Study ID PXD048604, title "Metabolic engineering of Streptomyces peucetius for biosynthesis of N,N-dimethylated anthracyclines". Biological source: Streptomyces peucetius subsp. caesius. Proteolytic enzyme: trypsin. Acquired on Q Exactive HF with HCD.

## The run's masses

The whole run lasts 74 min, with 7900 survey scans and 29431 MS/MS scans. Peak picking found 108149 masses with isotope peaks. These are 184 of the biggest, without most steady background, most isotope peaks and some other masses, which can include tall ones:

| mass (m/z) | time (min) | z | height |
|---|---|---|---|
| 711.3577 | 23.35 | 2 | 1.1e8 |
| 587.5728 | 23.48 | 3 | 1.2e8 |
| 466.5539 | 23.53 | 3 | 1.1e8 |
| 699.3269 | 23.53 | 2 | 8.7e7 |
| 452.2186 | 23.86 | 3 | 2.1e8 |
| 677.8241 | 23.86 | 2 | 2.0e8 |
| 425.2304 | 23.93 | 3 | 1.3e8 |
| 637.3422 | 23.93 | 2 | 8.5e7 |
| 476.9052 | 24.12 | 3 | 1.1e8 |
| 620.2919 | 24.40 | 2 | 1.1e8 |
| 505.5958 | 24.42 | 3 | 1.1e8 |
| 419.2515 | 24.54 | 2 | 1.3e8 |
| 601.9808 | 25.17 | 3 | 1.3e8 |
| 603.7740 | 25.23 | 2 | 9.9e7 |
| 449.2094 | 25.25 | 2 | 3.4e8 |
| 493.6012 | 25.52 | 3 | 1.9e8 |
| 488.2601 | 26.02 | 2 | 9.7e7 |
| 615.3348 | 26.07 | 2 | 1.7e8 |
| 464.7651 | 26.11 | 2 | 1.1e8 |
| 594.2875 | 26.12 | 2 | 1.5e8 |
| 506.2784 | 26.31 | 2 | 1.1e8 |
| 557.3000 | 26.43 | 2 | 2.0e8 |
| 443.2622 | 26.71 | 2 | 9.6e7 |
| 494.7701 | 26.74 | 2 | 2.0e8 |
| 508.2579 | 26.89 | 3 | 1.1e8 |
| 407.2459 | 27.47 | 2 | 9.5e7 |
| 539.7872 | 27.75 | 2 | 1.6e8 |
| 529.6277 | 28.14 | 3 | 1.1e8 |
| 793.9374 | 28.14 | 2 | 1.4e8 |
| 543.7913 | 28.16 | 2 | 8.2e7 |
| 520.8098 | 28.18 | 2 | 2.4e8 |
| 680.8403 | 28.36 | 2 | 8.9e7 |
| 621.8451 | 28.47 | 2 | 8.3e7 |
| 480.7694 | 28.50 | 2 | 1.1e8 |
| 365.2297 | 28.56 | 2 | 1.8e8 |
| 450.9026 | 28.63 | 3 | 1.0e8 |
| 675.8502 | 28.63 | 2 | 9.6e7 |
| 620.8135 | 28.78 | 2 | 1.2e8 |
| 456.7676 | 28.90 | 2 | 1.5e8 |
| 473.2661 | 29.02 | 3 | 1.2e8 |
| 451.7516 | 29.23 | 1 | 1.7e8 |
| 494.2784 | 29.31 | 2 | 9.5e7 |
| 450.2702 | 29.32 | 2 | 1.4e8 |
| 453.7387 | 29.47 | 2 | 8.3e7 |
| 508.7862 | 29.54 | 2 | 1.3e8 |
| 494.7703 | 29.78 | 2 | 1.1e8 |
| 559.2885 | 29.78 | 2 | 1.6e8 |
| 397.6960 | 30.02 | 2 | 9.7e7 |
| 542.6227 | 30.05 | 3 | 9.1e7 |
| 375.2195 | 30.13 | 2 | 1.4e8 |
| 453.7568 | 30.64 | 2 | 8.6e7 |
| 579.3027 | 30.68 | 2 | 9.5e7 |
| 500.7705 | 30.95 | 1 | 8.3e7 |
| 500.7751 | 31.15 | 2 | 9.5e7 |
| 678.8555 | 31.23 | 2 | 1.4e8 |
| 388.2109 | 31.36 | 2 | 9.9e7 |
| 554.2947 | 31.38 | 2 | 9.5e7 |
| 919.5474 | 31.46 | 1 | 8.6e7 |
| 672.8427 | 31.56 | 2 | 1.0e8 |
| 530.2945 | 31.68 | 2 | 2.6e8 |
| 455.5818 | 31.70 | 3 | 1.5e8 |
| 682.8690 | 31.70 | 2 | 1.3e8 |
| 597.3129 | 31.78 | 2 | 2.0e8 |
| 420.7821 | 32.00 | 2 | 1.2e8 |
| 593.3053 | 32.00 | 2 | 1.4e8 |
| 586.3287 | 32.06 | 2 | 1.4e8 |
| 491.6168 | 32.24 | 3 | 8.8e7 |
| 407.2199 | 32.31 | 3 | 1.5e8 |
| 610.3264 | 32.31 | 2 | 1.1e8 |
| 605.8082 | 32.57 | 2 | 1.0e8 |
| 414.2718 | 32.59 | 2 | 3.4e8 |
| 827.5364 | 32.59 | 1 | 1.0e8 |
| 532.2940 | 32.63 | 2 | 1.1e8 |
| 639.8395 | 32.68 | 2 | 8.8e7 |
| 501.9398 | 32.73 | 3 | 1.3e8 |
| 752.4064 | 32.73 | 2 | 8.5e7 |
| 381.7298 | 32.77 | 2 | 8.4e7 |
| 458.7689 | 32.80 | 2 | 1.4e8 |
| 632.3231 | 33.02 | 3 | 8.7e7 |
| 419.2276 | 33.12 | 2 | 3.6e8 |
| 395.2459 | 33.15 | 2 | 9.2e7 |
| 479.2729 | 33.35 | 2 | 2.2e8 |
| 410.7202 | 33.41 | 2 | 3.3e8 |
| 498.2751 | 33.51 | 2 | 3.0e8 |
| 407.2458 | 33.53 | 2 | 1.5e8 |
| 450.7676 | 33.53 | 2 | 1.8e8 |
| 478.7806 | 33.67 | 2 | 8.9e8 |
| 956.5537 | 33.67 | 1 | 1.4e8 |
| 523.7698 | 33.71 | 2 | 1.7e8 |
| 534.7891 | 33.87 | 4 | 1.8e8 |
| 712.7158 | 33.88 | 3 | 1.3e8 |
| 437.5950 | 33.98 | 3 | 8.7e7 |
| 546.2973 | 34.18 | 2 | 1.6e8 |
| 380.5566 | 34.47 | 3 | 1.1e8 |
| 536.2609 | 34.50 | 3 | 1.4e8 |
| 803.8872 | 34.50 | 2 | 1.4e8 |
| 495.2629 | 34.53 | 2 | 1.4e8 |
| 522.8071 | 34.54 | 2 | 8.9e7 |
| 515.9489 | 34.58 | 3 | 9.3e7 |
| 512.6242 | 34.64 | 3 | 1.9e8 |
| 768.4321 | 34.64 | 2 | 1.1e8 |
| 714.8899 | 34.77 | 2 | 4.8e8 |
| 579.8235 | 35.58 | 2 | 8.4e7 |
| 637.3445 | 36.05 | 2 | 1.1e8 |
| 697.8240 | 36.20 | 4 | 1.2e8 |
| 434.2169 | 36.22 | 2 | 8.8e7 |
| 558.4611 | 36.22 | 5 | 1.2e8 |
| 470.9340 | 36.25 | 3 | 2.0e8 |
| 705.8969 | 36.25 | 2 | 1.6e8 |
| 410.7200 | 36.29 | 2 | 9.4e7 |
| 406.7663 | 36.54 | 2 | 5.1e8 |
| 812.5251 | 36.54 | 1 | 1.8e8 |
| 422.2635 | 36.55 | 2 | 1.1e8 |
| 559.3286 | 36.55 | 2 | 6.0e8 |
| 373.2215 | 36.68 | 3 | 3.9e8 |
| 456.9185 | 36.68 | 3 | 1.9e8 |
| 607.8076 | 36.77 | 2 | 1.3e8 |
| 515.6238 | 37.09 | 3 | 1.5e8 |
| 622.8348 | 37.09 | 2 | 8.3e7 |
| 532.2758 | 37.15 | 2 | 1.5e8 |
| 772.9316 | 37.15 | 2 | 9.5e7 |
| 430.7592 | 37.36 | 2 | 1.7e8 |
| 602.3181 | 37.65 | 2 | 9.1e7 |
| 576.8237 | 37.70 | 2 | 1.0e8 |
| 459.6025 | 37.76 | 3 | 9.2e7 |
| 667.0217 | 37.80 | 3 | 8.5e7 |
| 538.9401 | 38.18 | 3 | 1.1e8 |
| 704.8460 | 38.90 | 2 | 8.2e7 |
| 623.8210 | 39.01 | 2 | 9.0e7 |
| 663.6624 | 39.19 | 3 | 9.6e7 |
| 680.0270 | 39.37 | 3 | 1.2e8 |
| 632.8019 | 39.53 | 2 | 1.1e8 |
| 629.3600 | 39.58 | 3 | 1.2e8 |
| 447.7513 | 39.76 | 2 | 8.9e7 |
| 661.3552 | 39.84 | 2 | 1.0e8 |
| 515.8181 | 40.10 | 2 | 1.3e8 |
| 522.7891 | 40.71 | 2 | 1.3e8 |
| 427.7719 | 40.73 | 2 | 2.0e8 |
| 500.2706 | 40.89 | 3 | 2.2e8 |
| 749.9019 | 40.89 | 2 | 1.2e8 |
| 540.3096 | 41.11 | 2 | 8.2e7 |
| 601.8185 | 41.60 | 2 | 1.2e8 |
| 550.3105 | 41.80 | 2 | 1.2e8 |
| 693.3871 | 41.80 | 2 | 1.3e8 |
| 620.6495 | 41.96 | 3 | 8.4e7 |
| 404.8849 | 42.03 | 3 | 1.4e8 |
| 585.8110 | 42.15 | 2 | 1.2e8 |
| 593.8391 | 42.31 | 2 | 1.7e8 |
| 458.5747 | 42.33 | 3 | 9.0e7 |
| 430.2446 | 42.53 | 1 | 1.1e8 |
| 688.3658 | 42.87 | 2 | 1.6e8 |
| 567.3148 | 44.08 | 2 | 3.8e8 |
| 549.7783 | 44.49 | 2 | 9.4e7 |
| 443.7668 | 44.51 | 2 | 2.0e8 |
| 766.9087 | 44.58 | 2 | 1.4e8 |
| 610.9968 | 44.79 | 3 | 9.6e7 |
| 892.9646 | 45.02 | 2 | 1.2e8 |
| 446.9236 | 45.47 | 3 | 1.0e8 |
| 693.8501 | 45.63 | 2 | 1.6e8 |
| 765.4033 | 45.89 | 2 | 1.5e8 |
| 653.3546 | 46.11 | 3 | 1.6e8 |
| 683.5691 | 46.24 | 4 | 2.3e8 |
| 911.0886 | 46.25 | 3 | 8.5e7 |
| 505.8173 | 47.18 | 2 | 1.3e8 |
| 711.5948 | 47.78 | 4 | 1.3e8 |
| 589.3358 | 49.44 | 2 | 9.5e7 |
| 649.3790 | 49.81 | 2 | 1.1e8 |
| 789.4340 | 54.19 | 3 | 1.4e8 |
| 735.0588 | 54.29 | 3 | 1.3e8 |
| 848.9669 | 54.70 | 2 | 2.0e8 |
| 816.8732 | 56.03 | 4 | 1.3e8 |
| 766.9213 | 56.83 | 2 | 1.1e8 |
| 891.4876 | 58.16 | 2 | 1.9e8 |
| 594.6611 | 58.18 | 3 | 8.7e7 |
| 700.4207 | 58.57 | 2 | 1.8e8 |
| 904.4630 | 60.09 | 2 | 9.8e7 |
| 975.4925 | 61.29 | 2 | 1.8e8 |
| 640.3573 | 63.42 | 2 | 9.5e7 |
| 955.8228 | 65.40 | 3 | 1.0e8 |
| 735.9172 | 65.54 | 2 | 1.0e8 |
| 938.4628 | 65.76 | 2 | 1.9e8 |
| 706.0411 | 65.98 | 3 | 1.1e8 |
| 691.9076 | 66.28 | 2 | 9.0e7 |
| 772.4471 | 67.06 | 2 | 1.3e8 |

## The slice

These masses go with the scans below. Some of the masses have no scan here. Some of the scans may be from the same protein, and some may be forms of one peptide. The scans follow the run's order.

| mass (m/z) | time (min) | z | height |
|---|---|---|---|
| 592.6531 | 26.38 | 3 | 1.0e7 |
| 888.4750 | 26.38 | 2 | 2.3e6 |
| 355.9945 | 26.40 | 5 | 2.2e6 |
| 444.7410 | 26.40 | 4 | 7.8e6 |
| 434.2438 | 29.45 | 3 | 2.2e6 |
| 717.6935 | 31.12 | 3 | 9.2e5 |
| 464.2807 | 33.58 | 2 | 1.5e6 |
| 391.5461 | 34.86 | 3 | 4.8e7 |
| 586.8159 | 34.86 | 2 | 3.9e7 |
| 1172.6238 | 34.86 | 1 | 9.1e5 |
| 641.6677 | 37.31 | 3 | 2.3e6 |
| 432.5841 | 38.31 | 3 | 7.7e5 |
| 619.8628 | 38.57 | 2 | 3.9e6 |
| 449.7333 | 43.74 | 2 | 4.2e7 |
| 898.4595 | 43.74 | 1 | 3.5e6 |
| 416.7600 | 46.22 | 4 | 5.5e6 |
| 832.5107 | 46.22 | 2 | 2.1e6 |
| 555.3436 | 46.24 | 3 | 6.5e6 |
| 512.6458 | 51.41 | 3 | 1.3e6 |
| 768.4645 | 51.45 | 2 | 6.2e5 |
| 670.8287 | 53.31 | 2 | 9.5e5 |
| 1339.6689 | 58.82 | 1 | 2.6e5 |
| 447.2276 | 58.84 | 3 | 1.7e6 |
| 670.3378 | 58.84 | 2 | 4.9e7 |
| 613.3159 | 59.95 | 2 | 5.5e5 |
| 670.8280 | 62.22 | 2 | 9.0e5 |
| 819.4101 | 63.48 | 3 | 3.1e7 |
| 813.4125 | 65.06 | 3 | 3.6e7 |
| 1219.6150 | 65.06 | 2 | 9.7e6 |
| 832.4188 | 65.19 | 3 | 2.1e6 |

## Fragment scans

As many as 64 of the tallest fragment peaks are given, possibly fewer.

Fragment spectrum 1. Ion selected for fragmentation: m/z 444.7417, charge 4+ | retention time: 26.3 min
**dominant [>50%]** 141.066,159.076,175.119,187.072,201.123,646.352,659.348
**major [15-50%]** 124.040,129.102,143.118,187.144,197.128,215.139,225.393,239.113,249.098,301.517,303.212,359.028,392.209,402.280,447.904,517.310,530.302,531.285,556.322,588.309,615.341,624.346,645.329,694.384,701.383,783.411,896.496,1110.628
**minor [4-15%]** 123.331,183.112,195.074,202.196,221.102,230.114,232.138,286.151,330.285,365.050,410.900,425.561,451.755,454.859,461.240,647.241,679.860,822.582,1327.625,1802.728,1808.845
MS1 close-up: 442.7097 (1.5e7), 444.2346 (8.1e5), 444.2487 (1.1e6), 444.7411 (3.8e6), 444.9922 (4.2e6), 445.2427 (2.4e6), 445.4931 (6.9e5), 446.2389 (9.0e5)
Best hit: GEITQHTLLHEDVKR
Match confidence: high, 99%
Other contenders: none found
From: Citrate synthase (OGH68_12335, A0ABY6I8L1)
Annotated peaks:
  175.119 y1
  303.212 y2
  402.280 y3
  517.310 y4
  646.352 y5
  783.411 y6
  392.209 y6^2
  896.496 y7
  1110.628 y9
  624.346 y10^2
  187.072 b2
  615.341 y10-H2O^2
  679.860 y11-NH3^2
  159.076 a2

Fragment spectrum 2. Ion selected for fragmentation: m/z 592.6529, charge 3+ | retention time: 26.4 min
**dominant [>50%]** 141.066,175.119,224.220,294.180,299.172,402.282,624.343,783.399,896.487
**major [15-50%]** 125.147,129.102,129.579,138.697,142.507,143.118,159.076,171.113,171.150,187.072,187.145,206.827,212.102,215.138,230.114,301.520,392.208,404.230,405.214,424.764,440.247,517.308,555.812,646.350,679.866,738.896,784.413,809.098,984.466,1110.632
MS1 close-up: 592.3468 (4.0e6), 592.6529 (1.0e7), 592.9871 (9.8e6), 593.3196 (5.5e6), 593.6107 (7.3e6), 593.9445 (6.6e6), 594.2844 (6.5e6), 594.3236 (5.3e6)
Same neutral mass as scan 1, at another charge and at about the same time. The peaks in common include scan 1's y3, y4, y5, y6, y6^2, y7, y9 and y10^2.
Best hit: GEITQHTLLHEDVKR
Match confidence: high, 99%
Other contenders: none found
From: Citrate synthase (OGH68_12335, A0ABY6I8L1)
Annotated peaks:
  175.119 y1
  402.282 y3
  517.308 y4
  646.350 y5
  783.399 y6
  392.208 y6^2
  896.487 y7
  1110.632 y9
  555.812 y9^2
  624.343 y10^2
  738.896 y12^2
  187.072 b2
  679.866 y11-NH3^2
  159.076 a2
  187.145 int(IT-CO)
  212.102 int(TQ-H2O)
  215.138 int(IT)
  230.114 int(TQ)

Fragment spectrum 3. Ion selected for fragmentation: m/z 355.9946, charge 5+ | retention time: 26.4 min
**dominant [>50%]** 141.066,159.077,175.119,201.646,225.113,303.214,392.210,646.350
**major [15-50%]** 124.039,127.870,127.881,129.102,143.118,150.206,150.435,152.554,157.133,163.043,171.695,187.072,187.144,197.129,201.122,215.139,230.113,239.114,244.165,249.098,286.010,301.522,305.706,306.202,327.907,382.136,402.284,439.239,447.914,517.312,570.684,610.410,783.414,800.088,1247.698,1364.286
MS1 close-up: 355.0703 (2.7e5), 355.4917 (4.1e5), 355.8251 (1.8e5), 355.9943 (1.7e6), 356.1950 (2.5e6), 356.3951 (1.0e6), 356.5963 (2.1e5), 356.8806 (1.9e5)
Same neutral mass as scan 2, in a different charge state and at about the same time. Shared peaks include that scan's b2, y1, y3, y4, y5, y6 and y6^2.
Best hit: GEITQHTLLHEDVKR
Match confidence: high, 99%
Other contenders: none found
From: Citrate synthase (OGH68_12335, A0ABY6I8L1)
Annotated peaks:
  175.119 y1
  303.214 y2
  402.284 y3
  201.646 y3^2
  517.312 y4
  646.350 y5
  783.414 y6
  392.210 y6^2
  1247.698 y10
  187.072 b2
  159.077 a2
  382.136 int(HED)

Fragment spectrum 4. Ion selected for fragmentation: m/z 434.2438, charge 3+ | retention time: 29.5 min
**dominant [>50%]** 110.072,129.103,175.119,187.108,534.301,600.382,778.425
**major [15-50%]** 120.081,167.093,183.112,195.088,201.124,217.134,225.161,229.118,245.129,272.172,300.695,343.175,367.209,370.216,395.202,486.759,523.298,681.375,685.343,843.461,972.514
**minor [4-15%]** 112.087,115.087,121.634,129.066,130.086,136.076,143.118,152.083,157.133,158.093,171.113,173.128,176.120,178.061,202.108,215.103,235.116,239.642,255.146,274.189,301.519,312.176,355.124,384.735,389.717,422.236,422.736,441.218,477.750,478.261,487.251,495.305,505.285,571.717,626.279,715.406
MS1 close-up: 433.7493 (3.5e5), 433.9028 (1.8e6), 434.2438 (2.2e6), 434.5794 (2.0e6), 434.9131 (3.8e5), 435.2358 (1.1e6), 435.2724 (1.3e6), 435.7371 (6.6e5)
Best hit: KSIGHPFVYPR
Match confidence: high, 99%
Other contenders: none found
From: Citrate synthase (OGH68_12335, A0ABY6I8L1)
Annotated peaks:
  175.119 y1
  272.172 y2
  534.301 y4
  681.375 y5
  778.425 y6
  389.717 y6^2
  972.514 y8
  486.759 y8^2
  523.298 b5
  158.093 y1-NH3
  255.146 y2-NH3
  505.285 b5-H2O
  495.305 a5
  395.202 int(SIGH)
  110.072 immonium H
  112.087 immonium R-NH3
  120.081 immonium F
  136.076 immonium Y
  176.120 y1 13C

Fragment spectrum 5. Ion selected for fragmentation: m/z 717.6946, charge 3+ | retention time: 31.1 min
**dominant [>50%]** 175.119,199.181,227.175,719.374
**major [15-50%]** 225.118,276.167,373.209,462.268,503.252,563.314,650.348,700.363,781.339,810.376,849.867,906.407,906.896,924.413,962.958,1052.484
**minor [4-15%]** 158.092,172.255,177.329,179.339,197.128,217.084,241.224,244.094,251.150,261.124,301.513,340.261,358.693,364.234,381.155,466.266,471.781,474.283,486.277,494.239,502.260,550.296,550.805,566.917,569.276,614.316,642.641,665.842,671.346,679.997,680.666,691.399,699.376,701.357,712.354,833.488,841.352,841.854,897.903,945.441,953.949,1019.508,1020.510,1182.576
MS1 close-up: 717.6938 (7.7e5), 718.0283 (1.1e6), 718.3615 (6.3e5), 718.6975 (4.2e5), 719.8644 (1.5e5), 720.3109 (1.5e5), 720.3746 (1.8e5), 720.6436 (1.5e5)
Best hit: LLILHAD(cam)HEQNC(cam)STSTVR
Match confidence: low, 50%
Other contenders: LLILH(cam)ADHEQNC(cam)STSTVR (very low, 15%); LLILHADH(cam)EQNC(cam)STSTVR (very low, 5%)
From: Citrate synthase (OGH68_12335, A0ABY6I8L1), if the peptide is right
Annotated peaks, assuming the first:
  175.119 y1
  462.268 y4
  563.314 y5
  650.348 y6
  810.376 y7
  924.413 y8
  1052.484 y9
  781.339 y13^2
  849.867 y14^2
  906.407 y15^2
  962.958 y16^2
  1019.508 y17^2
  679.997 y17^3
  227.175 b2
  340.261 b3
  833.488 b7
  550.296 b9^2
  671.346 b11^2
  158.092 y1-NH3
  841.352 y14-NH3^2
  897.903 y15-NH3^2
  953.949 y16-H2O^2
  199.181 a2
  244.094 int(AD(cam))
  251.150 int(LH)
  364.234 int(ILH)
  381.155 int(HAD(cam))
  494.239 int(LHAD(cam))
  841.854 y14-NH3^2 13C

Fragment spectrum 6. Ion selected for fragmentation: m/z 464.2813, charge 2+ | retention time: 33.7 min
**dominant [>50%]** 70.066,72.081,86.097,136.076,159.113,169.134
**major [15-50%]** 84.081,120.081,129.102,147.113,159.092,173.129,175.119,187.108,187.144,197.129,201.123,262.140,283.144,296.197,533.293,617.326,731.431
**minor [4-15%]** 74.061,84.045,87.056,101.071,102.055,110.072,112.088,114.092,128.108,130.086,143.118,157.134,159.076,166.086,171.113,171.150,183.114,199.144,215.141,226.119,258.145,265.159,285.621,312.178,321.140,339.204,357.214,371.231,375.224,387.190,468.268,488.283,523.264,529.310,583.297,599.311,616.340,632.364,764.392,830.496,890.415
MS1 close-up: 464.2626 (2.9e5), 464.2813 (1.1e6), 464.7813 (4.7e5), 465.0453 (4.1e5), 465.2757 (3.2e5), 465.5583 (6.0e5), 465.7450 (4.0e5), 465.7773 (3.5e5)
Best hit: PVVVSALDK
Match confidence: high, 99%
Other contenders: none found
From: Citrate synthase (OGH68_12335, A0ABY6I8L1)
Annotated peaks:
  147.113 y1
  262.140 y2
  375.224 y3
  533.293 y5
  632.364 y6
  731.431 y7
  830.496 y8
  197.129 b2
  296.197 b3
  129.102 y1-H2O
  130.086 y1-NH3
  357.214 y3-H2O
  258.145 y5-H2O^2
  169.134 a2
  159.076 int(SA)
  159.113 int(VS-CO)
  171.150 int(VV-CO)
  187.108 int(VS)
  199.144 int(VV)
  371.231 int(VSAL)
  387.190 int(SALD)
  70.066 immonium P
  72.081 immonium V
  84.081 immonium K-NH3
  86.097 immonium L/I

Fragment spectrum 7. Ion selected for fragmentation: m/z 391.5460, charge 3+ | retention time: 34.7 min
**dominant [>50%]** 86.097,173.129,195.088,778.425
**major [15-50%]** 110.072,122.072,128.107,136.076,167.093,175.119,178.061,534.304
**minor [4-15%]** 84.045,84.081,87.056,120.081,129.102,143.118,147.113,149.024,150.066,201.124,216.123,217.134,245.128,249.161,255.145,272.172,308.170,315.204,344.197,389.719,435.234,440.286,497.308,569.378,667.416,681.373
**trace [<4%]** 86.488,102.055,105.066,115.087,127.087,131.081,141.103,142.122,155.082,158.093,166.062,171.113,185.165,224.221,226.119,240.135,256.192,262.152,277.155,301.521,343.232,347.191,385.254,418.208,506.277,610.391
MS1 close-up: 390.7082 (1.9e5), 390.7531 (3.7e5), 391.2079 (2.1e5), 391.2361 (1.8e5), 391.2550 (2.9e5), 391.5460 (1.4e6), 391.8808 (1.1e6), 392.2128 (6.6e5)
Against scan 4, this peptide measures about 128.09 Da lighter. Recurring here: that scan's y1, y2, y4, y5, y6 and y6^2.
Best hit: SIGHPFVYPR
Match confidence: high, 99%
Other contenders: none found
From: Citrate synthase (OGH68_12335, A0ABY6I8L1)
Annotated peaks:
  175.119 y1
  272.172 y2
  435.234 y3
  534.304 y4
  681.373 y5
  778.425 y6
  389.719 y6^2
  201.124 b2
  158.093 y1-NH3
  255.145 y2-NH3
  418.208 y3-NH3
  240.135 b3-H2O
  173.129 a2
  143.118 int(IG-CO)
  167.093 int(GH-CO)
  171.113 int(IG)
  195.088 int(GH)
  217.134 int(PF-CO)
  245.128 int(PF)
  308.170 int(IGH)
  344.197 int(PFV)
  86.097 immonium L/I
  110.072 immonium H
  120.081 immonium F
  136.076 immonium Y

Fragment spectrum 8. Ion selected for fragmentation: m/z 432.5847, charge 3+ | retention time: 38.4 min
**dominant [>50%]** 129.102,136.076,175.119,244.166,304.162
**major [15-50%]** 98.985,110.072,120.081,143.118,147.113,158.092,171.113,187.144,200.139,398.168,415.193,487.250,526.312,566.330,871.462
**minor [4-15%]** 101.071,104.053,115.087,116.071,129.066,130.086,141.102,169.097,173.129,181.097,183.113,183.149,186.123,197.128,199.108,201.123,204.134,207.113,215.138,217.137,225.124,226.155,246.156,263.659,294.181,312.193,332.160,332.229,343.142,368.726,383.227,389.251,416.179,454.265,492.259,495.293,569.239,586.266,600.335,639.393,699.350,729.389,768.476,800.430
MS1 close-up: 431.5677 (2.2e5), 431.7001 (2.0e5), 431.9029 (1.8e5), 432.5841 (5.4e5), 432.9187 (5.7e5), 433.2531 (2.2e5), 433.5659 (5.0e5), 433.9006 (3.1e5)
Best hit: LPTIAAYAYK(cam)K
Match confidence: medium, 75%
Other contenders: none found
From: Citrate synthase (OGH68_12335, A0ABY6I8L1), if the peptide is right
Annotated peaks:
  147.113 y1
  332.229 y2
  495.293 y3
  566.330 y4
  729.389 y5
  800.430 y6
  871.462 y7
  312.193 b3
  129.102 y1-H2O
  130.086 y1-NH3
  294.181 b3-H2O
  183.149 a2
  136.076 immonium Y

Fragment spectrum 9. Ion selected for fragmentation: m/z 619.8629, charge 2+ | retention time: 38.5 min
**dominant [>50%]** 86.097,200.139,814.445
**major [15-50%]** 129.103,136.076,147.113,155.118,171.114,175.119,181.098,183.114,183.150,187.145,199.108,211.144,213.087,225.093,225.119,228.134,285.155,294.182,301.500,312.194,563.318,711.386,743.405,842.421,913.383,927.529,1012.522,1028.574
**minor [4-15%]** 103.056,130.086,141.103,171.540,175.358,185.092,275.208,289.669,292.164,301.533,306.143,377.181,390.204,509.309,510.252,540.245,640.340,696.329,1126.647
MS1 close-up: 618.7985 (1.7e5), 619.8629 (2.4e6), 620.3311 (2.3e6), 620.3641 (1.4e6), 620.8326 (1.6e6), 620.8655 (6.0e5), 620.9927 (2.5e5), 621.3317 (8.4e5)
Best hit: LPTIAAYAYKK
Match confidence: high, 99%
Other contenders: none found
From: Citrate synthase (OGH68_12335, A0ABY6I8L1)
Annotated peaks:
  147.113 y1
  275.208 y2
  509.309 y4
  743.405 y6
  814.445 y7
  927.529 y8
  1028.574 y9
  563.318 y10^2
  211.144 b2
  312.194 b3
  129.103 y1-H2O
  130.086 y1-NH3
  294.182 b3-H2O
  183.150 a2
  306.143 int(AAY)
  377.181 int(AAYA)
  86.097 immonium L/I
  136.076 immonium Y
Probable second peptide in the scan: NIGIMAHIDAGK [z=2] - b2 228.134, b3 285.155, y6 640.340, y8 842.421, y10 1012.522

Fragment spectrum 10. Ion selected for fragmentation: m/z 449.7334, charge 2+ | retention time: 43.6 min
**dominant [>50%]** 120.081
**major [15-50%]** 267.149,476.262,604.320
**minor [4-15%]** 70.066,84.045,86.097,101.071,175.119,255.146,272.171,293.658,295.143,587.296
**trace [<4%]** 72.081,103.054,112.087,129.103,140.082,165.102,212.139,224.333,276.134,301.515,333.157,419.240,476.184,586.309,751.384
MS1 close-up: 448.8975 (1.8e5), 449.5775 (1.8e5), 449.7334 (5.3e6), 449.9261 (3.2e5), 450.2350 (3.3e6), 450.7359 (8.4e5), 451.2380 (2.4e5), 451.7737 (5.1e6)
Best hit: FFQGFPR
Match confidence: high, 99%
Other contenders: none found
From: Citrate synthase (OGH68_12335, A0ABY6I8L1)
Annotated peaks:
  175.119 y1
  272.171 y2
  419.240 y3
  476.262 y4
  604.320 y5
  751.384 y6
  295.143 b2
  255.146 y2-NH3
  587.296 y5-NH3
  267.149 a2
  276.134 int(FQ)
  333.157 int(FQG)
  70.066 immonium P
  84.045 immonium Q-NH3
  101.071 immonium Q
  112.087 immonium R-NH3
  120.081 immonium F

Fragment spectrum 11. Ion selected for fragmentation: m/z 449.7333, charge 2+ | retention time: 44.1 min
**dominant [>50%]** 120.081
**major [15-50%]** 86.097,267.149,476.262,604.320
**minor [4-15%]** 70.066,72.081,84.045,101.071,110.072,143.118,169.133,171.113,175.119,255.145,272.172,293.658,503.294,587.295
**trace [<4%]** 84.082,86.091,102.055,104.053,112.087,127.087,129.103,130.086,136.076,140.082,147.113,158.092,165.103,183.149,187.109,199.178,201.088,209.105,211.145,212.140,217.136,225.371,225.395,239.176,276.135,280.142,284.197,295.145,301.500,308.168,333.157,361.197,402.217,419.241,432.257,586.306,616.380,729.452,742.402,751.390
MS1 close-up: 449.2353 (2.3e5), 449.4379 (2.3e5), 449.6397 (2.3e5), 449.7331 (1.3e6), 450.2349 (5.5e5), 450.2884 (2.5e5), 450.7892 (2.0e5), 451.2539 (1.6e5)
Same precursor as scan 10. Recurring here: scan 10's b2, y1, y2, y3, y4, y5 and y6.
Best hit: FFQGFPR
Match confidence: high, 99%
Other contenders: none found
From: Citrate synthase (OGH68_12335, A0ABY6I8L1)
Annotated peaks:
  175.119 y1
  272.172 y2
  419.241 y3
  476.262 y4
  604.320 y5
  751.390 y6
  295.145 b2
  158.092 y1-NH3
  255.145 y2-NH3
  402.217 y3-NH3
  587.295 y5-NH3
  267.149 a2
  276.135 int(FQ)
  333.157 int(FQG)
  70.066 immonium P
  84.045 immonium Q-NH3
  101.071 immonium Q
  112.087 immonium R-NH3
  120.081 immonium F

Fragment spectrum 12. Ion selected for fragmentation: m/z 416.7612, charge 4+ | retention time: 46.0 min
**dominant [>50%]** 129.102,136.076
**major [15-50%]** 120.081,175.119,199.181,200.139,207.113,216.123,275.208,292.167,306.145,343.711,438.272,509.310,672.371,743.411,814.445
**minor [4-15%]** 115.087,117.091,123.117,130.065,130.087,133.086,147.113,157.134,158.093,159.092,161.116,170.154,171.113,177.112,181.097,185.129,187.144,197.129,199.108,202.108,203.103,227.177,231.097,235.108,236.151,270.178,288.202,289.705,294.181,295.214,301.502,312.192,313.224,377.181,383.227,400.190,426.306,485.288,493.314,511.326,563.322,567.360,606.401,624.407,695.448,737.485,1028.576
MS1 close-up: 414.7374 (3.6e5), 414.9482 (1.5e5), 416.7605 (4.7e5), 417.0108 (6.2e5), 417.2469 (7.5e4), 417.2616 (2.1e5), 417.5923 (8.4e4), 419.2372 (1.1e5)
Against scan 9, the neutral mass is about 425.30 Da heavier. Shared peaks include that scan's y1, y2, y4, y6, y7, y9 and y10^2. Shifted by that mass: scan 9's b3 to 737.485 (b7 here).
Best hit: LLAKLPTIAAYAYKK
Match confidence: high, 99%
Other contenders: none found
From: Citrate synthase (OGH68_12335, A0ABY6I8L1)
Annotated peaks:
  147.113 y1
  275.208 y2
  438.272 y3
  509.310 y4
  672.371 y5
  743.411 y6
  814.445 y7
  1028.576 y9
  563.322 y10^2
  227.177 b2
  426.306 b4
  737.485 b7
  129.102 y1-H2O
  130.087 y1-NH3
  199.181 a2
  294.181 int(LPT-H2O)
  306.145 int(AAY)
  312.192 int(LPT)
  313.224 int(LAK)
  377.181 int(AAYA)
  383.227 int(PTIA)
  136.076 immonium Y

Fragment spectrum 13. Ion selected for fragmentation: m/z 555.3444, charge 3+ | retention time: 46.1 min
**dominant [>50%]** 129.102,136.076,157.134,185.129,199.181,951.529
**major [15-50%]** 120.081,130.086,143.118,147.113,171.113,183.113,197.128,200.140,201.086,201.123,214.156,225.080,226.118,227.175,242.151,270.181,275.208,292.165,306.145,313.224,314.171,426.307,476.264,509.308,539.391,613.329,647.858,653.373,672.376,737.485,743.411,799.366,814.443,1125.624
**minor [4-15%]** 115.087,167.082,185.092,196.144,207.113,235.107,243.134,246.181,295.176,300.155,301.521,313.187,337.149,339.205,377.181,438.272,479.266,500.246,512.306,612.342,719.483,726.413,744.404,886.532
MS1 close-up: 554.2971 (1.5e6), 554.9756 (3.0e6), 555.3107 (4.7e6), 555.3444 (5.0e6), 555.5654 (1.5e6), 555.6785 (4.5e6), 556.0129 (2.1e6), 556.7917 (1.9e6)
Same neutral mass as scan 12, in a different charge state and at about the same time. The peaks in common include that scan's b7, y1, y2, y3, y4, y5, y6 and y7.
Best hit: LLAKLPTIAAYAYKK
Match confidence: high, 99%
Other contenders: none found
From: Citrate synthase (OGH68_12335, A0ABY6I8L1)
Annotated peaks:
  147.113 y1
  275.208 y2
  438.272 y3
  509.308 y4
  672.376 y5
  743.411 y6
  814.443 y7
  1125.624 y10
  227.175 b2
  426.307 b4
  539.391 b5
  737.485 b7
  129.102 y1-H2O
  130.086 y1-NH3
  719.483 b7-H2O
  199.181 a2
  306.145 int(AAY)
  313.224 int(LAK)
  377.181 int(AAYA)
  136.076 immonium Y

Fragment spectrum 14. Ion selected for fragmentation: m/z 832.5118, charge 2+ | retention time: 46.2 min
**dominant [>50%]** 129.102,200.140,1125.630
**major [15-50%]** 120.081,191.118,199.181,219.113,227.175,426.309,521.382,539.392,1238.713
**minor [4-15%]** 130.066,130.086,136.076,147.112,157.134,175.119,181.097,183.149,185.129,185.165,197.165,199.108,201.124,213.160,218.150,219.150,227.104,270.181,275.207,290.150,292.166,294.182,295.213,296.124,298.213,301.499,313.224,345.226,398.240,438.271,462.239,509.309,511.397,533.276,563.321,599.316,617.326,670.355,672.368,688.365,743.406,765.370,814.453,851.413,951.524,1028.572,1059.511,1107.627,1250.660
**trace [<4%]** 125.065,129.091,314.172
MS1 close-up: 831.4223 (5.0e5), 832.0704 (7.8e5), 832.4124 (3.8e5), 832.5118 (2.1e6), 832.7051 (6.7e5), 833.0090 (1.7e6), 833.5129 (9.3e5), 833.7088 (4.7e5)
The same neutral mass as scan 13, in a different charge state and at about the same time. The peaks in common include that scan's y1, y2, y3, y4, y5, y6, y7 and y10.
Best hit: LLAKLPTIAAYAYKK
Match confidence: high, 99%
Other contenders: none found
From: Citrate synthase (OGH68_12335, A0ABY6I8L1)
Annotated peaks:
  147.112 y1
  275.207 y2
  438.271 y3
  509.309 y4
  672.368 y5
  743.406 y6
  814.453 y7
  1028.572 y9
  1125.630 y10
  563.321 y10^2
  1238.713 y11
  227.175 b2
  298.213 b3
  426.309 b4
  539.392 b5
  129.102 y1-H2O
  130.086 y1-NH3
  1107.627 y10-H2O
  521.382 b5-H2O
  199.181 a2
  511.397 a5
  157.134 int(LA-CO)
  181.097 int(PT-H2O)
  185.129 int(LA)
  199.108 int(PT)
  200.140 int(AK)
  292.166 int(YK)
  313.224 int(LAK)
  617.326 int(PTIAAY)
  136.076 immonium Y

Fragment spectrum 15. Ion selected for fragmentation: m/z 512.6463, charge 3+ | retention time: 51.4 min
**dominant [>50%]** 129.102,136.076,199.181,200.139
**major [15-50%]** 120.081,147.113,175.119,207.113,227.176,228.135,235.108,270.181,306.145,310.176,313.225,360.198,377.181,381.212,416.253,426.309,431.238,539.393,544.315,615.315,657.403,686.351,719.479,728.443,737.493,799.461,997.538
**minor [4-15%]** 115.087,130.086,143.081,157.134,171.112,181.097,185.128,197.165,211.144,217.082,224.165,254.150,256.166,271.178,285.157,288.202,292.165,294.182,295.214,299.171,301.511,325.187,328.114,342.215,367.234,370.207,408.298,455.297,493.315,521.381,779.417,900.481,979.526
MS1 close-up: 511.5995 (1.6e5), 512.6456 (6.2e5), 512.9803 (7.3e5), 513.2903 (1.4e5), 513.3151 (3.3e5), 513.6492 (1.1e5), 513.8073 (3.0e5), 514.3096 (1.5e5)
Compared with scan 14, this peptide measures about 128.09 Da lighter. Recurring here: scan 14's b2, b4, b5 and y1. Moved by the same mass: that scan's y3 to 310.176 (y2 here), y4 to 381.212 (y3 here), y6 to 615.315 (y5 here), y7 to 686.351 (y6 here), y9 to 900.481 (y8 here).
Best hit: LLAKLPTIAAYAYK
Match confidence: high, 99%
Other contenders: none found
From: Citrate synthase (OGH68_12335, A0ABY6I8L1)
Annotated peaks:
  147.113 y1
  310.176 y2
  381.212 y3
  615.315 y5
  686.351 y6
  900.481 y8
  997.538 y9
  227.176 b2
  426.309 b4
  539.393 b5
  737.493 b7
  129.102 y1-H2O
  130.086 y1-NH3
  292.165 y2-H2O
  979.526 y9-H2O
  408.298 b4-H2O
  521.381 b5-H2O
  719.479 b7-H2O
  199.181 a2
  256.166 int(IAA)
  306.145 int(AAY)
  313.225 int(LAK)
  377.181 int(AAYA)
  136.076 immonium Y

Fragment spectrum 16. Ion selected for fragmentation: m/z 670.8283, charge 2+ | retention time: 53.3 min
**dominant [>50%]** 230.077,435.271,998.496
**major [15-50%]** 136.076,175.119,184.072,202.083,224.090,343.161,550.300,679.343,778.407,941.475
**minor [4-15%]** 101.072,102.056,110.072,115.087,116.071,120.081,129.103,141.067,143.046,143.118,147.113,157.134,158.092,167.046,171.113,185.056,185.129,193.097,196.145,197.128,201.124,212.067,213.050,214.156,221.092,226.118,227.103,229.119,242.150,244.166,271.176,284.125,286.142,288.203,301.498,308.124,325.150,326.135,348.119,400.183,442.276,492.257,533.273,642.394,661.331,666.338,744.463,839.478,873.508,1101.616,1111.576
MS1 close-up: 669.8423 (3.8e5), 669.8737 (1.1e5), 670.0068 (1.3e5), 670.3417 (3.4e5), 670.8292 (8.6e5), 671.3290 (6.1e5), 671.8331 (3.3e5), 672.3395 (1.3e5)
Best hit: NDLGYVEN(deam)FLR
Match confidence: high, 99%
Other contenders: none found
From: Citrate synthase (OGH68_12335, A0ABY6I8L1)
Annotated peaks:
  175.119 y1
  288.203 y2
  435.271 y3
  550.300 y4
  679.343 y5
  778.407 y6
  941.475 y7
  998.496 y8
  1111.576 y9
  230.077 b2
  343.161 b3
  400.183 b4
  158.092 y1-NH3
  271.176 y2-NH3
  533.273 y4-NH3
  661.331 y5-H2O
  212.067 b2-H2O
  213.050 b2-NH3
  325.150 b3-H2O
  326.135 b3-NH3
  202.083 a2
  143.118 int(LG-CO)
  171.113 int(LG)
  193.097 int(GY-CO)
  201.124 int(DL-CO)
  221.092 int(GY)
  229.119 int(DL)
  286.142 int(DLG)
  102.056 immonium E
  120.081 immonium F
  136.076 immonium Y

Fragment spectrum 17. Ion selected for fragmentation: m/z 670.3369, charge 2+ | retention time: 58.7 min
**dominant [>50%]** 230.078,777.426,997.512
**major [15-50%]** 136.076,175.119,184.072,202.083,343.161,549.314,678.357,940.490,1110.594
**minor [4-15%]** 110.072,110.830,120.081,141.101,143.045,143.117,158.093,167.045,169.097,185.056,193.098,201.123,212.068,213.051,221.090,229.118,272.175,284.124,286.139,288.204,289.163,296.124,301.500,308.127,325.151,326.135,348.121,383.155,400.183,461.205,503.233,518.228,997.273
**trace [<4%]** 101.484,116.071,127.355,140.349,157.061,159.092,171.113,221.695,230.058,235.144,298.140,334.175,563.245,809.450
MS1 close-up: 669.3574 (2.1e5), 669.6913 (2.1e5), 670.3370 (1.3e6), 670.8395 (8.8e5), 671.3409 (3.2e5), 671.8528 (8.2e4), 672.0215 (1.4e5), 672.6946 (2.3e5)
Against scan 16, this peptide measures about 0.98 Da lighter. The peaks in common include scan 16's b2, b3, b4, y1 and y2. Moved by the same mass: scan 16's y4 to 549.314, y5 to 678.357, y6 to 777.426, y7 to 940.490, y8 to 997.512.
Best hit: NDLGYVENFLR
Match confidence: high, 99%
Other contenders: none found
From: Citrate synthase (OGH68_12335, A0ABY6I8L1)
Annotated peaks:
  175.119 y1
  288.204 y2
  549.314 y4
  678.357 y5
  777.426 y6
  940.490 y7
  997.512 y8
  1110.594 y9
  230.078 b2
  343.161 b3
  400.183 b4
  563.245 b5
  158.093 y1-NH3
  212.068 b2-H2O
  213.051 b2-NH3
  325.151 b3-H2O
  326.135 b3-NH3
  383.155 b4-NH3
  202.083 a2
  143.117 int(LG-CO)
  171.113 int(LG)
  193.098 int(GY-CO)
  201.123 int(DL-CO)
  221.090 int(GY)
  229.118 int(DL)
  286.139 int(DLG)
  334.175 int(LGY)
  120.081 immonium F
  136.076 immonium Y

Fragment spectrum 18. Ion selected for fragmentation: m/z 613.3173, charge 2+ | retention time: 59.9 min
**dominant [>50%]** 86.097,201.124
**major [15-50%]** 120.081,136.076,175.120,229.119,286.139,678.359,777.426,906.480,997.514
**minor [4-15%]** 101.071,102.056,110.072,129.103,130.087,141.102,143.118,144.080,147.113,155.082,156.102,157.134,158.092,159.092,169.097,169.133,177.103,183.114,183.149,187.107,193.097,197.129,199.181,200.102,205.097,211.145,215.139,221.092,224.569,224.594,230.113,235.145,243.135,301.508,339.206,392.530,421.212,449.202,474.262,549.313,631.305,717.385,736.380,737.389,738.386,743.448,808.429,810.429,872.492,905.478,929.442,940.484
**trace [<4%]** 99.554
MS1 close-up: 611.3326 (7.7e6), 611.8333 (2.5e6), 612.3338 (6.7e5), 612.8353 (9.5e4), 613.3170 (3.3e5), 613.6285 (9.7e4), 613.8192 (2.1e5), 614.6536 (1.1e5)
Compared with scan 17, this peptide measures about 114.04 Da lighter. Recurring here: that scan's y1, y4, y5, y6, y7 and y8. Shifted by that mass: scan 17's b3 to 229.119 (b2 here), b4 to 286.139 (b3 here), b5 to 449.202 (b4 here).
Best hit: DLGYVENFLR
Match confidence: high, 99%
Other contenders: none found
From: Citrate synthase (OGH68_12335, A0ABY6I8L1)
Annotated peaks:
  175.120 y1
  549.313 y4
  678.359 y5
  777.426 y6
  940.484 y7
  997.514 y8
  229.119 b2
  286.139 b3
  449.202 b4
  158.092 y1-NH3
  201.124 a2
  193.097 int(GY-CO)
  221.092 int(GY)
  86.097 immonium L/I
  102.056 immonium E
  120.081 immonium F
  136.076 immonium Y

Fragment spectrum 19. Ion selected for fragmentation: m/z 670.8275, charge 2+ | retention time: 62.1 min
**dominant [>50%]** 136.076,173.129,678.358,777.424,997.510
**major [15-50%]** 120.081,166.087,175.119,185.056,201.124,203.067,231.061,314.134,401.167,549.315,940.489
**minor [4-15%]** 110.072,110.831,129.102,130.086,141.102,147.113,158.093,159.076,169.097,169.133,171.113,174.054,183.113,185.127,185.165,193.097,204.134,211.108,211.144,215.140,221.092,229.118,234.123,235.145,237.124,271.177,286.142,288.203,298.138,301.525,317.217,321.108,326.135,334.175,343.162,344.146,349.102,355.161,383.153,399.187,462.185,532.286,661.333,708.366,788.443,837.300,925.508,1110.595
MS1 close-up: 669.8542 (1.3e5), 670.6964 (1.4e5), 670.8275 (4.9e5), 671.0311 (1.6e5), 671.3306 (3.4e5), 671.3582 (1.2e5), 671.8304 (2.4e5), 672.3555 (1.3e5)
Compared with scan 17, this peptide measures about 0.98 Da heavier. Recurring here: scan 17's y1, y2, y4, y5, y6, y7, y8 and y9. Shifted by that mass: that scan's b2 to 231.061, b3 to 344.146, b4 to 401.167.
Best hit: N(deam)DLGYVENFLR
Match confidence: high, 98%
Other contenders: none found
From: Citrate synthase (OGH68_12335, A0ABY6I8L1)
Annotated peaks:
  175.119 y1
  288.203 y2
  549.315 y4
  678.358 y5
  777.424 y6
  940.489 y7
  997.510 y8
  1110.595 y9
  231.061 b2
  344.146 b3
  401.167 b4
  158.093 y1-NH3
  271.177 y2-NH3
  532.286 y4-NH3
  661.333 y5-NH3
  326.135 b3-H2O
  383.153 b4-H2O
  203.067 a2
  171.113 int(LG)
  193.097 int(GY-CO)
  201.124 int(DL-CO)
  221.092 int(GY)
  229.118 int(DL)
  286.142 int(DLG)
  334.175 int(LGY)
  343.162 int(VEN)
  120.081 immonium F
  136.076 immonium Y

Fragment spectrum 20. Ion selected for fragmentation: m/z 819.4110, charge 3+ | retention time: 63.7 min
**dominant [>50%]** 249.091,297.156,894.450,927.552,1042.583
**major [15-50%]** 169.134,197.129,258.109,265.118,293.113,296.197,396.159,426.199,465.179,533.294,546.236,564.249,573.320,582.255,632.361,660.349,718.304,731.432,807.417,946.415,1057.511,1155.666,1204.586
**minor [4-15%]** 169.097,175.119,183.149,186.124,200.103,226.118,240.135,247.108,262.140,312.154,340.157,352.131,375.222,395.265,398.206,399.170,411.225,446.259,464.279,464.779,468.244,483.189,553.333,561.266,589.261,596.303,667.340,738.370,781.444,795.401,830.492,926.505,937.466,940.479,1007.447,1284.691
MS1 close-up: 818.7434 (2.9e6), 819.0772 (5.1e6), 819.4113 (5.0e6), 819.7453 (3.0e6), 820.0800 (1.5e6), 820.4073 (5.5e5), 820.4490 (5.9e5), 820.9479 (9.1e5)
Best hit: M(ox)TFSVPAQEYELDPVVVSALDK isolated at M+2
Match confidence: high, 99%
Other contenders: none found
From: Citrate synthase (OGH68_12335, A0ABY6I8L1)
Annotated peaks:
  262.140 y2
  375.222 y3
  446.259 y4
  533.294 y5
  632.361 y6
  731.432 y7
  830.492 y8
  927.552 y9
  464.279 y9^2
  1042.583 y10
  1155.666 y11
  1284.691 y12
  249.091 b2
  396.159 b3
  483.189 b4
  582.255 b5
  1007.447 b9
  465.179 b4-H2O
  564.249 b5-H2O
  169.097 int(PA)
  169.134 int(VP-CO)
  197.129 int(VP)
  200.103 int(AQ)
  258.109 int(QE)
  265.118 int(EY-CO)
  293.113 int(EY)
  296.197 int(PVV)
  297.156 int(PAQ)
  312.154 int(DPV)
  395.265 int(PVVV)
  411.225 int(DPVV)
  426.199 int(PAQE)
  553.333 int(PVVVSA)
  589.261 int(PAQEY)
  718.304 int(PAQEYE)
  464.779 y9^2 13C

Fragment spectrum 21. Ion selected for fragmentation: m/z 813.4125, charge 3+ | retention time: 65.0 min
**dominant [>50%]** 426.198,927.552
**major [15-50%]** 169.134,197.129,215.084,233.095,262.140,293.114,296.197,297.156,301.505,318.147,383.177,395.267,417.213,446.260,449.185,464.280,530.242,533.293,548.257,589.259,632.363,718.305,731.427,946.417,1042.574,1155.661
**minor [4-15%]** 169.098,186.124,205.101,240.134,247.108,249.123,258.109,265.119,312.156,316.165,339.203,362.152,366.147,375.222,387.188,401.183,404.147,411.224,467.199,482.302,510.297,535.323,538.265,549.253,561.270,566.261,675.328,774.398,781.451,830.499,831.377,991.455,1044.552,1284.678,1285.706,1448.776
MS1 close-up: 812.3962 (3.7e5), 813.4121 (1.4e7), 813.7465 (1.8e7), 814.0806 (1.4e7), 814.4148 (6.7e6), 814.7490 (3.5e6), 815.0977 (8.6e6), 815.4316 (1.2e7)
Compared with scan 6, this peptide measures about 1510.67 Da heavier. The peaks in common include that scan's y2, y3, y5, y6, y7 and y8.
Best hit: MTFSVPAQEYELDPVVVSALDK
Match confidence: high, 99%
Other contenders: none found
From: Citrate synthase (OGH68_12335, A0ABY6I8L1)
Annotated peaks:
  262.140 y2
  375.222 y3
  446.260 y4
  533.293 y5
  632.363 y6
  731.427 y7
  830.499 y8
  927.552 y9
  464.280 y9^2
  1042.574 y10
  1155.661 y11
  233.095 b2
  467.199 b4
  566.261 b5
  991.455 b9
  215.084 b2-H2O
  362.152 b3-H2O
  449.185 b4-H2O
  548.257 b5-H2O
  205.101 a2
  538.265 a5
  169.098 int(PA)
  169.134 int(VP-CO)
  197.129 int(VP)
  249.123 int(TF)
  258.109 int(QE)
  265.119 int(EY-CO)
  293.114 int(EY)
  296.197 int(PVV)
  297.156 int(PAQ)
  312.156 int(DPV)
  387.188 int(SALD)
  395.267 int(PVVV)
  411.224 int(DPVV)
  426.198 int(PAQE)
  589.259 int(PAQEY)
  718.305 int(PAQEYE)

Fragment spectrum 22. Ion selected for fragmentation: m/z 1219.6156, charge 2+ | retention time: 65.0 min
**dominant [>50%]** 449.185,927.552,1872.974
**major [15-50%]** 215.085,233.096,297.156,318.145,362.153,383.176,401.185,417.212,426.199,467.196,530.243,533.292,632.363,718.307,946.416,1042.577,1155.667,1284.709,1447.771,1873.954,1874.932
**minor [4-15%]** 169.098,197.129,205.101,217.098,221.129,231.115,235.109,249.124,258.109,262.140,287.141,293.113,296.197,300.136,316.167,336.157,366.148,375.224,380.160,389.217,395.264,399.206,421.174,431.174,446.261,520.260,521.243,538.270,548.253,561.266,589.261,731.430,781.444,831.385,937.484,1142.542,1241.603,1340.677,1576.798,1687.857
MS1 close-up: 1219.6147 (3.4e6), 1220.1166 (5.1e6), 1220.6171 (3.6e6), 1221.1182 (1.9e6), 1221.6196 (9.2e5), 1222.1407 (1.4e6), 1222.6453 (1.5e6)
Same neutral mass as scan 21, at another charge and at about the same time. Recurring here: that scan's y3, y4, y5, y6, y7, y9, y10 and y11.
Best hit: MTFSVPAQEYELDPVVVSALDK
Match confidence: high, 99%
Other contenders: none found
From: Citrate synthase (OGH68_12335, A0ABY6I8L1)
Annotated peaks:
  262.140 y2
  375.224 y3
  446.261 y4
  533.292 y5
  632.363 y6
  731.430 y7
  927.552 y9
  1042.577 y10
  1155.667 y11
  1284.709 y12
  1447.771 y13
  1872.974 y17
  233.096 b2
  380.160 b3
  467.196 b4
  1687.857 y15-NH3
  215.085 b2-H2O
  362.153 b3-H2O
  449.185 b4-H2O
  548.253 b5-H2O
  205.101 a2
  169.098 int(PA)
  197.129 int(VP)
  217.098 int(FS-H2O)
  221.129 int(TF-CO)
  231.115 int(TF-H2O)
  235.109 int(FS)
  249.124 int(TF)
  258.109 int(QE)
  293.113 int(EY)
  296.197 int(PVV)
  297.156 int(PAQ)
  318.145 int(TFS-H2O)
  336.157 int(TFS)
  395.264 int(PVVV)
  421.174 int(QEY)
  426.199 int(PAQE)
  589.261 int(PAQEY)
  718.307 int(PAQEYE)

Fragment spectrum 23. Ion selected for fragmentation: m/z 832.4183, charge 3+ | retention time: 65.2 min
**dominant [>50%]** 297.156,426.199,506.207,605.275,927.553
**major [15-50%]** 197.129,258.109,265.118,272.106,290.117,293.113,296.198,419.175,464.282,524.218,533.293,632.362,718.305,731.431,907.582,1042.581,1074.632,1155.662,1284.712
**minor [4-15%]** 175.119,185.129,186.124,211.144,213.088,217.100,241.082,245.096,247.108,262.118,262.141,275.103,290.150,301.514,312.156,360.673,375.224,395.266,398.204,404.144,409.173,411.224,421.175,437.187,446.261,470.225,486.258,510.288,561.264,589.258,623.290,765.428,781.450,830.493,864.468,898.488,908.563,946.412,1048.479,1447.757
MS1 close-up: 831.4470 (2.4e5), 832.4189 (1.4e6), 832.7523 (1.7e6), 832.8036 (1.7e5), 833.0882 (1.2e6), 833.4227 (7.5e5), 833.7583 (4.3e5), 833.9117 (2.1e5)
Relative to scan 22, this peptide measures about 57.02 Da heavier. Shared peaks include scan 22's y5, y6, y7, y9, y10, y11, y12 and y13. Moved by the same mass: scan 22's b2 to 290.117, b3 to 437.187, b4 to 524.218.
Best hit: (cam)-MTFSVPAQEYELDPVVVSALDK
Match confidence: medium, 70%
Other contenders: none found
From: Citrate synthase (OGH68_12335, A0ABY6I8L1), if the peptide is right
Annotated peaks:
  262.141 y2
  375.224 y3
  446.261 y4
  533.293 y5
  632.362 y6
  731.431 y7
  830.493 y8
  927.553 y9
  464.282 y9^2
  1042.581 y10
  1155.662 y11
  1284.712 y12
  1447.757 y13
  290.117 b2
  437.187 b3
  524.218 b4
  623.290 b5
  1048.479 b9
  272.106 b2-H2O
  419.175 b3-H2O
  506.207 b4-H2O
  605.275 b5-H2O
  185.129 int(AL)
  197.129 int(VP)
  213.088 int(DP)
  258.109 int(QE)
  265.118 int(EY-CO)
  275.103 int(EY-H2O)
  293.113 int(EY)
  296.198 int(PVV)
  297.156 int(PAQ)
  312.156 int(DPV)
  395.266 int(PVVV)
  411.224 int(DPVV)
  421.175 int(QEY)
  426.199 int(PAQE)
  589.258 int(PAQEY)
  718.305 int(PAQEYE)

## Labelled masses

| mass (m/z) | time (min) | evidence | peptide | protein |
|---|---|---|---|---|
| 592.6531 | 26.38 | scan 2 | GEITQHTLLHEDVKR | Citrate synthase (A0ABY6I8L1) |
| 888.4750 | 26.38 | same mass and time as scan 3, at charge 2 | GEITQHTLLHEDVKR | Citrate synthase (A0ABY6I8L1) |
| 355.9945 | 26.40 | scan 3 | GEITQHTLLHEDVKR | Citrate synthase (A0ABY6I8L1) |
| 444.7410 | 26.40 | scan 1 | GEITQHTLLHEDVKR | Citrate synthase (A0ABY6I8L1) |
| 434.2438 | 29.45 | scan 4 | KSIGHPFVYPR | Citrate synthase (A0ABY6I8L1) |
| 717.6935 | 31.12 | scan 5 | LLILHAD(cam)HEQNC(cam)STSTVR (uncertain) | Citrate synthase (A0ABY6I8L1), if the peptide is right |
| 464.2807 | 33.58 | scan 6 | PVVVSALDK | Citrate synthase (A0ABY6I8L1) |
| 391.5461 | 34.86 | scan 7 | SIGHPFVYPR | Citrate synthase (A0ABY6I8L1) |
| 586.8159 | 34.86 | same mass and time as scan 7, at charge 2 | SIGHPFVYPR | Citrate synthase (A0ABY6I8L1) |
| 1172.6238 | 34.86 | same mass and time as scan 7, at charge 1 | SIGHPFVYPR | Citrate synthase (A0ABY6I8L1) |
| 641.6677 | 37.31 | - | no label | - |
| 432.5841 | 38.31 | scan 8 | LPTIAAYAYK(cam)K (uncertain) | Citrate synthase (A0ABY6I8L1), if the peptide is right |
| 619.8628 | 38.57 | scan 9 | LPTIAAYAYKK | Citrate synthase (A0ABY6I8L1) |
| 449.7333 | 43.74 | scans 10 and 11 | FFQGFPR | Citrate synthase (A0ABY6I8L1) |
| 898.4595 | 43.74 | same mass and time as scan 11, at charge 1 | FFQGFPR | Citrate synthase (A0ABY6I8L1) |
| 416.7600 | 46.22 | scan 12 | LLAKLPTIAAYAYKK | Citrate synthase (A0ABY6I8L1) |
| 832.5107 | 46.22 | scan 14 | LLAKLPTIAAYAYKK | Citrate synthase (A0ABY6I8L1) |
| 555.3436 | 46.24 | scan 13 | LLAKLPTIAAYAYKK | Citrate synthase (A0ABY6I8L1) |
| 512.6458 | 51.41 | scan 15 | LLAKLPTIAAYAYK | Citrate synthase (A0ABY6I8L1) |
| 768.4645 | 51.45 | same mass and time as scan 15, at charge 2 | LLAKLPTIAAYAYK | Citrate synthase (A0ABY6I8L1) |
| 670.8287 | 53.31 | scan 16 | NDLGYVEN(deam)FLR | Citrate synthase (A0ABY6I8L1) |
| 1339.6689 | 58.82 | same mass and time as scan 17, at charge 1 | NDLGYVENFLR | Citrate synthase (A0ABY6I8L1) |
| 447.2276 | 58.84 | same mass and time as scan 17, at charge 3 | NDLGYVENFLR | Citrate synthase (A0ABY6I8L1) |
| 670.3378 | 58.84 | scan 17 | NDLGYVENFLR | Citrate synthase (A0ABY6I8L1) |
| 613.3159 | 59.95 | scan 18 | DLGYVENFLR | Citrate synthase (A0ABY6I8L1) |
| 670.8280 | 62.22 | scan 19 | N(deam)DLGYVENFLR | Citrate synthase (A0ABY6I8L1) |
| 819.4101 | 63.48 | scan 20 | M(ox)TFSVPAQEYELDPVVVSALDK isolated at M+2 | Citrate synthase (A0ABY6I8L1) |
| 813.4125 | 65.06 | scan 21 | MTFSVPAQEYELDPVVVSALDK | Citrate synthase (A0ABY6I8L1) |
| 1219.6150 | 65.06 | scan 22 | MTFSVPAQEYELDPVVVSALDK | Citrate synthase (A0ABY6I8L1) |
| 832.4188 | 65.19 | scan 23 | (cam)-MTFSVPAQEYELDPVVVSALDK (uncertain) | Citrate synthase (A0ABY6I8L1), if the peptide is right |

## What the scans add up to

- Scans 1, 2, 3, 4, 6, 7, 9, 10, 11, 12, 13, 14, 15, 16, 17, 18, 19, 20, 21 and 22: 11 peptides of Citrate synthase (OGH68_12335, A0ABY6I8L1). These scans cover residues 106-127 and 165-222 of its 429 residues. Scans 5, 8 and 23 may belong here too.